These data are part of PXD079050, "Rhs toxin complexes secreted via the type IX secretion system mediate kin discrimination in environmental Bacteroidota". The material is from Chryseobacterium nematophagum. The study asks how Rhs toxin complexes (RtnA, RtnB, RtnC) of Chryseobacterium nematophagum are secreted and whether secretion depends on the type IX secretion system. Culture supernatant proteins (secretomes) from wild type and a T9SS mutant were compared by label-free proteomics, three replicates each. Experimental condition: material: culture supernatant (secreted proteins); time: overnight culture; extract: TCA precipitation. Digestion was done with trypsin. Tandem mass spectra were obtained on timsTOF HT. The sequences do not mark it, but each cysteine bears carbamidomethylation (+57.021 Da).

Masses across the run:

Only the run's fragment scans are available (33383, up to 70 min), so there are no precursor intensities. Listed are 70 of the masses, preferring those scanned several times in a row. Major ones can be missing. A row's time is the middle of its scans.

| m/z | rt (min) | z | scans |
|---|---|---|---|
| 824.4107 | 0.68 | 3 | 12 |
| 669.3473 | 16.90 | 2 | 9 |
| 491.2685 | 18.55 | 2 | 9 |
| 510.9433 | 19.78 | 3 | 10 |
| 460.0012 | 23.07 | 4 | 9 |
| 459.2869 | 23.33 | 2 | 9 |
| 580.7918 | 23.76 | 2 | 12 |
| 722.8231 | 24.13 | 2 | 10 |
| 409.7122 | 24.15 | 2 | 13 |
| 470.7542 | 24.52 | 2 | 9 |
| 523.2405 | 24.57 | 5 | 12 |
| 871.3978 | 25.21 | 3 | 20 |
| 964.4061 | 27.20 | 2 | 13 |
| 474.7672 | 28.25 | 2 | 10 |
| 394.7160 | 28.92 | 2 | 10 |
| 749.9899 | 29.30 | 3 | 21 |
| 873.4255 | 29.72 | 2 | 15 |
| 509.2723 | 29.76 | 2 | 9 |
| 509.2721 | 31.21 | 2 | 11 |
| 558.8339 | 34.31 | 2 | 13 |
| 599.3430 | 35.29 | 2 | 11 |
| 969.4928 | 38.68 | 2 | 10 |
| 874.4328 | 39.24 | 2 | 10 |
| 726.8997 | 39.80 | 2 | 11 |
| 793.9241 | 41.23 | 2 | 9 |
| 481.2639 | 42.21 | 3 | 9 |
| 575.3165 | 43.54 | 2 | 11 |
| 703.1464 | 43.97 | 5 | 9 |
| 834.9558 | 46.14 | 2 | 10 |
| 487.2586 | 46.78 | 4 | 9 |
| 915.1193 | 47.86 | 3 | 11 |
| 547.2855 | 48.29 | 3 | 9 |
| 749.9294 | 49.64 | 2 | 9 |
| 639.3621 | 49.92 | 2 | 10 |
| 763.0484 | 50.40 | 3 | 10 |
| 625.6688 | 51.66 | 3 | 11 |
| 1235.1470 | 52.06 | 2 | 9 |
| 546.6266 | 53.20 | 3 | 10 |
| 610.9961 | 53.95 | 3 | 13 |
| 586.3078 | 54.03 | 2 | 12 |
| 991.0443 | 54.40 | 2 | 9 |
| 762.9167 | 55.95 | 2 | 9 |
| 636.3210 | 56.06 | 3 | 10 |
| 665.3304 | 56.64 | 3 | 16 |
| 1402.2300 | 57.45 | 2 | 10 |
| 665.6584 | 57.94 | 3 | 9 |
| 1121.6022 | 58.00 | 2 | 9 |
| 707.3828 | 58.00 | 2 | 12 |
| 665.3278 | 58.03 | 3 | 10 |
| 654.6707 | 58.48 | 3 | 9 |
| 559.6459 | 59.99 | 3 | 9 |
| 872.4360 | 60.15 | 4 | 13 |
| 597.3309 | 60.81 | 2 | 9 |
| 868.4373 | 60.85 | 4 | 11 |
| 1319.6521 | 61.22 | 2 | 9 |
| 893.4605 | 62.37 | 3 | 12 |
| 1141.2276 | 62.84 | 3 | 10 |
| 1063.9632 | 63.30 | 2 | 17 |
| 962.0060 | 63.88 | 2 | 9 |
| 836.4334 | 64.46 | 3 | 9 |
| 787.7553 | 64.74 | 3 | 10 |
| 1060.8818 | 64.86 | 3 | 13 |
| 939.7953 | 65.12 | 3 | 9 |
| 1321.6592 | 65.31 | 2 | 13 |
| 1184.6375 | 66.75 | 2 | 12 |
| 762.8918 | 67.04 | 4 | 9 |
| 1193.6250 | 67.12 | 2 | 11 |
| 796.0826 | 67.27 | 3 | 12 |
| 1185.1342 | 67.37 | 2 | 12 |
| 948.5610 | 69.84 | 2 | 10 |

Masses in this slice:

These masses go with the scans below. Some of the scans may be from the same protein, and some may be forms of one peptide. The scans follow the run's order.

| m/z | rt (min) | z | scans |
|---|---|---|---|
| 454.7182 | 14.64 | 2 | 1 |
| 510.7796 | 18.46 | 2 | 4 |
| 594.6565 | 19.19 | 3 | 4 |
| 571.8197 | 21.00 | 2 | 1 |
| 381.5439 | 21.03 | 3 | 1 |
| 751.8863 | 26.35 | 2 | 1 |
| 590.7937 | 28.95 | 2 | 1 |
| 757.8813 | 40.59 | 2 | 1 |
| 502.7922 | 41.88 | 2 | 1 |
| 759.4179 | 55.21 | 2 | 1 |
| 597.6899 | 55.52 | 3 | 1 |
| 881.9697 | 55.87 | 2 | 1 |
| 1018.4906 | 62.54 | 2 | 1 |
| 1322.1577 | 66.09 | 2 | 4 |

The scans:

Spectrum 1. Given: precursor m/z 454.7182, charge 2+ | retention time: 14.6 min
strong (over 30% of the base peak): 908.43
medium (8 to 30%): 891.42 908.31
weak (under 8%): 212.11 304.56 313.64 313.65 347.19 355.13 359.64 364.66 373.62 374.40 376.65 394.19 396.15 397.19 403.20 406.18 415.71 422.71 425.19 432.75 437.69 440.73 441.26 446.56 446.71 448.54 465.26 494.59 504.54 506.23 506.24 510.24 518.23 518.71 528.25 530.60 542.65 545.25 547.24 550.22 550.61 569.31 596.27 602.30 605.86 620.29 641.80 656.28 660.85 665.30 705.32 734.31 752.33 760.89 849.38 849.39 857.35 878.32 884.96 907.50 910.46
Likeliest peptide: RSFDNNR - high, 90%
Fragment ions:
403.20: y(3)
518.23: y(4)
665.30: y(5)
752.33: y(6)
506.23: b(4)
620.29: b(5)
734.31: b(6)
908.43: precursor

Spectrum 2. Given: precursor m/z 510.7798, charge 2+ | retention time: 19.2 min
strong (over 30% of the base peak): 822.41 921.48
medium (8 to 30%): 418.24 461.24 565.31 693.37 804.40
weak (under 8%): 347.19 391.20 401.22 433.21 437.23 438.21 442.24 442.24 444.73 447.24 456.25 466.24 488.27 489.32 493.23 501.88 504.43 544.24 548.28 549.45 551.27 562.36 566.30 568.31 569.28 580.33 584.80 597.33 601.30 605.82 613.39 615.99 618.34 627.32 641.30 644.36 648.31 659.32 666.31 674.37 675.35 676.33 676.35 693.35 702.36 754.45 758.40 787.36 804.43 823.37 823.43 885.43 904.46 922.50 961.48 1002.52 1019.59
Likeliest peptide: VVEQFKDR - very high, 99%
Fragment ions:
418.24: y(3)
565.31: y(4)
693.37: y(5)
347.19: y(5) 2+
822.41: y(6)
921.48: y(7)
461.24: y(7) 2+
456.25: b(4)
401.22: y(3)-NH3
548.28: y(4)-NH3
804.40: y(6)-H2O
904.46: y(7)-NH3
391.20: int(FKD)

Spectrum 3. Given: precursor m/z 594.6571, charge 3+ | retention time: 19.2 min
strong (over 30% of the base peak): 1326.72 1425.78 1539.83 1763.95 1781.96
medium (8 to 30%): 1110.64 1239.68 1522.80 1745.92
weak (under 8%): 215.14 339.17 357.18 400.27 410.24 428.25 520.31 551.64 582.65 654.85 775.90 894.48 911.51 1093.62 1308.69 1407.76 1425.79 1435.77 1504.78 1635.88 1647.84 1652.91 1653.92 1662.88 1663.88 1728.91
Likeliest peptide: ELNVSEAKPREEKPR - very high, 99%
Fragment ions:
400.27: y(3)
911.51: y(7)
520.31: y(8) 2+
1110.64: y(9)
1239.68: y(10)
1326.72: y(11)
1425.78: y(12)
1539.83: y(13)
1652.91: y(14)
551.64: y(14) 3+
357.18: b(3)
894.48: y(7)-NH3
1093.62: y(9)-NH3
1308.69: y(11)-H2O
654.85: y(11)-H2O 2+
1407.76: y(12)-H2O
1522.80: y(13)-NH3
1635.88: y(14)-NH3
339.17: b(3)-H2O
215.14: a(2)
1781.96: precursor
1653.92: y(14) isotope

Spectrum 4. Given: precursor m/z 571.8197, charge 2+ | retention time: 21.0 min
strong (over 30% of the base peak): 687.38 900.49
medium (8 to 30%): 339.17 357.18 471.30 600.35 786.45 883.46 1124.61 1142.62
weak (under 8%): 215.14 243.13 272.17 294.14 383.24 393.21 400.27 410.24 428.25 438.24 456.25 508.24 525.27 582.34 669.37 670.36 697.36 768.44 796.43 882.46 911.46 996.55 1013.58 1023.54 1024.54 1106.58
Against scan 3, the neutral mass is about 639.32 Da lighter. The peaks in common include scan 3's b(3) and y(3). Moved by the same mass: scan 3's y(9) to 471.30 (y(4) here), y(10) to 600.35 (y(5) here), y(11) to 687.38 (y(6) here), y(12) to 786.45 (y(7) here), y(13) to 900.49 (y(8) here).
Likeliest peptide: ELNVSEAKPR - high, 90%
Fragment ions:
272.17: y(2)
400.27: y(3)
471.30: y(4)
600.35: y(5)
687.38: y(6)
786.45: y(7)
900.49: y(8)
1013.58: y(9)
243.13: b(2)
357.18: b(3)
456.25: b(4)
383.24: y(3)-NH3
582.34: y(5)-H2O
669.37: y(6)-H2O
670.36: y(6)-NH3
768.44: y(7)-H2O
883.46: y(8)-NH3
996.55: y(9)-NH3
339.17: b(3)-H2O
438.24: b(4)-H2O
525.27: b(5)-H2O
215.14: a(2)
428.25: a(4)
1142.62: precursor

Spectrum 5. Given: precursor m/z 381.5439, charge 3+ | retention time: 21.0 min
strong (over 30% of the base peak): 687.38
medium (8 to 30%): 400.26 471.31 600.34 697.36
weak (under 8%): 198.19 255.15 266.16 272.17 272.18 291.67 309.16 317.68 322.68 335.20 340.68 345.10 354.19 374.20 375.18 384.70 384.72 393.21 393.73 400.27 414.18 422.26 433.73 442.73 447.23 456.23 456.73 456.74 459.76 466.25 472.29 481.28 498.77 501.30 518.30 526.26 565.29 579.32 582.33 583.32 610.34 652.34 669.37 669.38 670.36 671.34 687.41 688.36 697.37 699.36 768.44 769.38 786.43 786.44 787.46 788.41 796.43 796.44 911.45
Same neutral mass as scan 4, in a different charge state and at about the same time. The peaks in common include scan 4's y(2), y(3), y(4), y(5), y(6) and y(7).
Likeliest peptide: ELNVSEAKPR - very high, 99%
Fragment ions:
272.17: y(2)
400.27: y(3)
471.31: y(4)
600.34: y(5)
687.38: y(6)
786.44: y(7)
393.73: y(7) 2+
255.15: y(2)-NH3
582.33: y(5)-H2O
583.32: y(5)-NH3
291.67: y(5)-H2O 2+
669.37: y(6)-H2O
670.36: y(6)-NH3
768.44: y(7)-H2O
384.72: y(7)-H2O 2+
498.77: y(9)-NH3 2+
526.26: b(5)-NH3

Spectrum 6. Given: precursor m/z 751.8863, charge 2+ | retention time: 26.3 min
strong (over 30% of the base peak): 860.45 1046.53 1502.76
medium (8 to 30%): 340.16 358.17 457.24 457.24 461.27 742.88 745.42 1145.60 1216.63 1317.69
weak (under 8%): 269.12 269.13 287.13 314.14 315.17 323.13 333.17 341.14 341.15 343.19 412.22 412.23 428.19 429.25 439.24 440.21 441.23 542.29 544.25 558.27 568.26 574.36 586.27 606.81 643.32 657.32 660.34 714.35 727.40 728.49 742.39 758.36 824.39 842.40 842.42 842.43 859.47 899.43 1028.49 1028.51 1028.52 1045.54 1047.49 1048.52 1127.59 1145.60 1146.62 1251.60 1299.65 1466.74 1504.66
Likeliest peptide: unidentified
Several fragments fit a peptide of similar m/z: NATAVWNGNIKEGK/2 at m/z 751.39, with b(3) 287.13, b(4) 358.17, b(5) 457.24, y(4) 461.27, y(5) 574.36, b(6) 643.32, y(7) 745.42, y(8) 859.47, y(9) 1045.54

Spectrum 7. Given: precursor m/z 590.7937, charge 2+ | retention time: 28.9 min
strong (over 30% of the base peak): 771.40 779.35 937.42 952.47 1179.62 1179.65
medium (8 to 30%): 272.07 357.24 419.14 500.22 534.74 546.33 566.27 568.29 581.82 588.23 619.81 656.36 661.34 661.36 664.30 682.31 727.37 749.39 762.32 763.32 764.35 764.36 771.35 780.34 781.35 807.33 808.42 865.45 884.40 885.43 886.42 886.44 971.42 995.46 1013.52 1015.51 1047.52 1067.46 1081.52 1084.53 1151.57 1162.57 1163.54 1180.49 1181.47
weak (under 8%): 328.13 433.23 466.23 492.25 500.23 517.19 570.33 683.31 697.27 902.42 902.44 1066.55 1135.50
Likeliest peptide: VESGFDISAQK - high, 90%
Fragment ions:
433.23: y(4)
546.33: y(5)
661.36: y(6)
808.42: y(7)
865.45: y(8)
952.47: y(9)
1081.52: y(10)

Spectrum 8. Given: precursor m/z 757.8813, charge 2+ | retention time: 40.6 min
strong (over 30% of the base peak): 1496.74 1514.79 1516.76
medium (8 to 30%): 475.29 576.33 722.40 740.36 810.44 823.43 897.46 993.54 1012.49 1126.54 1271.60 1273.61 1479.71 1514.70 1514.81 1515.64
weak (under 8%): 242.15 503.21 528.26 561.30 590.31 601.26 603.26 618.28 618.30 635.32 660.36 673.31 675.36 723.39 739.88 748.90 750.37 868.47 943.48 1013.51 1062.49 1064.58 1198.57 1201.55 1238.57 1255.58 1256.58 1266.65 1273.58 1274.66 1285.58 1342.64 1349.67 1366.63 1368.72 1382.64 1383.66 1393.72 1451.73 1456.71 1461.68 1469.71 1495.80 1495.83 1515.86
Likeliest peptide: QIFNDSSFTSQLK - very high, 99%
Fragment ions:
475.29: y(4)
576.33: y(5)
723.39: y(6)
810.44: y(7)
897.46: y(8)
1012.49: y(9)
1126.54: y(10)
1273.61: y(11)
242.15: b(2)
618.28: b(5)
1255.58: b(11)
1256.58: y(11)-NH3
601.26: b(5)-NH3

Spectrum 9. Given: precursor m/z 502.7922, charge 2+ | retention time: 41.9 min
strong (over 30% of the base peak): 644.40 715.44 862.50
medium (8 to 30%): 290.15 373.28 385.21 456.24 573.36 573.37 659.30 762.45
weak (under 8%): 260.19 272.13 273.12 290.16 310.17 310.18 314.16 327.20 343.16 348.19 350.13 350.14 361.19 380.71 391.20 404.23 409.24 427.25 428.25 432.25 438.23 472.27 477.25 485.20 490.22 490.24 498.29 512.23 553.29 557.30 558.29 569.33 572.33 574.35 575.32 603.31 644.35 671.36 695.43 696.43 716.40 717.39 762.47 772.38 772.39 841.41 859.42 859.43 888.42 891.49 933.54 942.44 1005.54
Likeliest peptide: AAFAAAELLK - very high, 99%
Fragment ions:
260.19: y(2)
373.28: y(3)
573.36: y(5)
644.40: y(6)
715.44: y(7)
862.50: y(8)
933.54: y(9)
290.15: b(3)
361.19: b(4)
272.13: int(AAE)
343.16: int(AAAE)
385.21: int(AAEL)
427.25: int(AELL)

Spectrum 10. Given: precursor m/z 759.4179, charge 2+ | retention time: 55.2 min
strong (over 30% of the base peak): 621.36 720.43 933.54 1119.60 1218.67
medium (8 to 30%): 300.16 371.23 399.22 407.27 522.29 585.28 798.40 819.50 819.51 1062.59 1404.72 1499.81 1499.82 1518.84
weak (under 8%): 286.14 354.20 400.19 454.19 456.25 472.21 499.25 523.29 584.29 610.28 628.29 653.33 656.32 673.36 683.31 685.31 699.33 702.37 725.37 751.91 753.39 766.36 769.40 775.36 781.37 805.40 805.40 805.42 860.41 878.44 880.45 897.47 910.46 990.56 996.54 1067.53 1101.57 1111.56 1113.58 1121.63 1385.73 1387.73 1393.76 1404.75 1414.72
Likeliest peptide: IGEVGENVVVDFLK - very high, 99%
Fragment ions:
407.27: y(3)
522.29: y(4)
621.36: y(5)
720.43: y(6)
819.50: y(7)
933.54: y(8)
1062.59: y(9)
1119.60: y(10)
1218.67: y(11)
1404.75: y(13)
300.16: b(3)
399.22: b(4)
456.25: b(5)
585.28: b(6)
699.33: b(7)
798.40: b(8)
897.47: b(9)
996.54: b(10)
1111.56: b(11)
523.29: y(9)-NH3 2+
1387.73: y(13)-NH3
781.37: b(8)-NH3
880.45: b(9)-NH3
371.23: a(4)
286.14: int(GEV)

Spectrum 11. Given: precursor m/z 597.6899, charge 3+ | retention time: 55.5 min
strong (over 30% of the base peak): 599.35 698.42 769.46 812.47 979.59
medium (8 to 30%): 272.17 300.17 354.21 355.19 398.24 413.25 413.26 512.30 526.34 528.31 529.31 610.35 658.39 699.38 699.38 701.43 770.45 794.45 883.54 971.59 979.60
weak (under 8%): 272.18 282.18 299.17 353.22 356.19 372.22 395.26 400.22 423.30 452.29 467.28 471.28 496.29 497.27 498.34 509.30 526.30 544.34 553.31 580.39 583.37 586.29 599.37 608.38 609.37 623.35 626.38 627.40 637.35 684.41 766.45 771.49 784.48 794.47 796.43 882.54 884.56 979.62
Likeliest peptide: WILLTGQPIAVAGVQPK - very high, 99%
Fragment ions:
372.22: y(3)
471.28: y(4)
528.31: y(5)
599.35: y(6)
698.42: y(7)
769.46: y(8)
882.54: y(9)
979.59: y(10)
300.17: b(2)
413.26: b(3)
526.34: b(4)
627.40: b(5)
684.41: b(6)
812.47: b(7)
354.21: y(3)-H2O
355.19: y(3)-NH3
794.47: y(16)-NH3 2+
609.37: b(5)-H2O
794.45: b(7)-H2O
272.17: a(2)
498.34: a(4)
282.18: int(PIA)
299.17: int(AVAG)
400.22: int(LTGQ)
452.29: int(PIAVA)

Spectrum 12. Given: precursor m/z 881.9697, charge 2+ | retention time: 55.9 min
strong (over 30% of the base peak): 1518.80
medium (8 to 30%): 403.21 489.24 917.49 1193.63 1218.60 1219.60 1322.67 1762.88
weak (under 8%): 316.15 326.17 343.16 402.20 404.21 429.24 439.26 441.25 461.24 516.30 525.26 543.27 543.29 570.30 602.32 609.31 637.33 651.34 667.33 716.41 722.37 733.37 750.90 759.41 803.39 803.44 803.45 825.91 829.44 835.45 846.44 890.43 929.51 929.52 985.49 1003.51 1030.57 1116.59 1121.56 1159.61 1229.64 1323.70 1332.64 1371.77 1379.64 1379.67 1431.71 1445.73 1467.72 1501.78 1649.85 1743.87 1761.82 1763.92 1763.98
Likeliest peptide: IMPVEYINSSILPMR - very high, 99%
Fragment ions:
403.21: y(3)
516.30: y(4)
716.41: y(6)
803.44: y(7)
917.49: y(8)
1030.57: y(9)
1193.63: y(10)
1322.67: y(11)
1518.80: y(13)
1649.85: y(14)
441.25: b(4)
570.30: b(5)
733.37: b(6)
846.44: b(7)
1501.78: y(13)-NH3
750.90: y(13)-H2O 2+
1229.64: b(11)-H2O
326.17: int(PVE)
402.20: int(INSS)
489.24: int(PVEY)
602.32: int(PVEYI)

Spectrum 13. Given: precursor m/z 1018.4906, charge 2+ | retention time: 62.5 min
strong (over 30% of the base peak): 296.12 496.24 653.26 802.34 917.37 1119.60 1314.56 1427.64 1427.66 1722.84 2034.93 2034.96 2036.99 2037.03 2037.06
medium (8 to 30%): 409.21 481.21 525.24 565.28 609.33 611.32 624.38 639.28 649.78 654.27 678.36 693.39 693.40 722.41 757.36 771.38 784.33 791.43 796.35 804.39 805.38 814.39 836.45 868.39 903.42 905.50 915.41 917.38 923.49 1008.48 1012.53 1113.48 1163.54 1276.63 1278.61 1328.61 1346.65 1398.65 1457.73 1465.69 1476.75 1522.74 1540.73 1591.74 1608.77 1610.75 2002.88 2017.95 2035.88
Likeliest peptide: TYPYNYDPVSNILSIYN - very high, 99%
Fragment ions:
296.12: y(2)
409.21: y(3)
496.24: y(4)
609.33: y(5)
722.41: y(6)
836.45: y(7)
923.49: y(8)
1119.60: y(10)
525.24: b(4)
639.28: b(5)
802.34: b(6)
917.37: b(7)
1113.48: b(9)
1314.56: b(11)
1427.64: b(12)
1540.73: b(13)
784.33: b(6)-H2O
1522.74: b(13)-H2O
1610.75: b(14)-NH3
1722.84: b(15)-H2O
653.26: int(PYNYD)

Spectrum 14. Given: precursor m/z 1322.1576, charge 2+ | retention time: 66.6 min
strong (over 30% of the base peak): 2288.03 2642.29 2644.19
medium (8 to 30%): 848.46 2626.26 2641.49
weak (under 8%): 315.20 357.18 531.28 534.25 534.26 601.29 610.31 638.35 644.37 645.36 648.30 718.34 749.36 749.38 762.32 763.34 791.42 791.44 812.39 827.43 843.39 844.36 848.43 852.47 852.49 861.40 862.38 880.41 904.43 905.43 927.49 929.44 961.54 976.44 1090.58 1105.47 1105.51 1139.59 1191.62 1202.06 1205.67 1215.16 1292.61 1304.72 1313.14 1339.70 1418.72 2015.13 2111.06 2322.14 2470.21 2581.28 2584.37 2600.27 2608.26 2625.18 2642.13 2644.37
Likeliest peptide: unassigned
Several fragments fit a peptide of similar m/z: ATFDVNNVNFTDLTELGFLDTPAK/2 at m/z 1321.65, with y(3) 315.20, y(5) 531.28, b(6) 648.30, y(8) 848.46, y(9) 961.54, y(10) 1090.58, y(11) 1191.62, y(22) 2470.21

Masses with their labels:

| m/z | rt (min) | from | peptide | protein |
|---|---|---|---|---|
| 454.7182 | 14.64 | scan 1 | RSFDNNR | RNA-binding protein (A0A3M7TI25) |
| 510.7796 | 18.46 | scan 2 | VVEQFKDR | GAPS4 PD-(D/E)XK nuclease domain-containing protein (A0A3M7LAX9) |
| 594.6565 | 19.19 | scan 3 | ELNVSEAKPREEKPR | RNA-binding protein (A0A3M7TI25) |
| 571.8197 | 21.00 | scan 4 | ELNVSEAKPR | RNA-binding protein (A0A3M7TI25) |
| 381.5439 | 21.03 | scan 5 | ELNVSEAKPR | RNA-binding protein (A0A3M7TI25) |
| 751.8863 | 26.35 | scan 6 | unassigned | - |
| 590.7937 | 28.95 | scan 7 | VESGFDISAQK | Metal-dependent hydrolase (A0A3M7L8F6) |
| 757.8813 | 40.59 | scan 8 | QIFNDSSFTSQLK | GAPS4 PD-(D/E)XK nuclease domain-containing protein (A0A3M7LAX9) |
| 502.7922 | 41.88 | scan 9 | AAFAAAELLK | Metal-dependent hydrolase (A0A3M7L8F6) |
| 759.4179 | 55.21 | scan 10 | IGEVGENVVVDFLK | GAPS4 PD-(D/E)XK nuclease domain-containing protein (A0A3M7LAX9) |
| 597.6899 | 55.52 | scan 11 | WILLTGQPIAVAGVQPK | Rieske domain-containing protein (A0A3M7TC62) |
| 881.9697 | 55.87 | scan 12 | IMPVEYINSSILPMR | GAPS4 PD-(D/E)XK nuclease domain-containing protein (A0A3M7LAX9) |
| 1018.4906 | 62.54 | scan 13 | TYPYNYDPVSNILSIYN | Rieske domain-containing protein (A0A3M7TC62) |
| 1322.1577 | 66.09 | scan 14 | unassigned | - |

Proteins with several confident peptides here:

- Scans 1, 3, 4 and 5: 3 peptides of RNA-binding protein (D1631_10345, A0A3M7TI25). These scans cover residues 70-91 of its 120 residues.
- Scans 2, 8, 10 and 12: 4 peptides of GAPS4 PD-(D/E)XK nuclease domain-containing protein (D1632_08770, A0A3M7LAX9). These scans cover residues 8-21, 82-89, 204-218 and 279-291 of its 300 residues.
- Scans 7 and 9: 2 peptides of Metal-dependent hydrolase (D1632_11690, A0A3M7L8F6). These scans cover residues 31-41 and 175-184 of its 228 residues.
- Scans 11 and 13: 2 peptides of Rieske domain-containing protein (D1631_00695, A0A3M7TC62). These scans cover residues 116-149 of its 149 residues.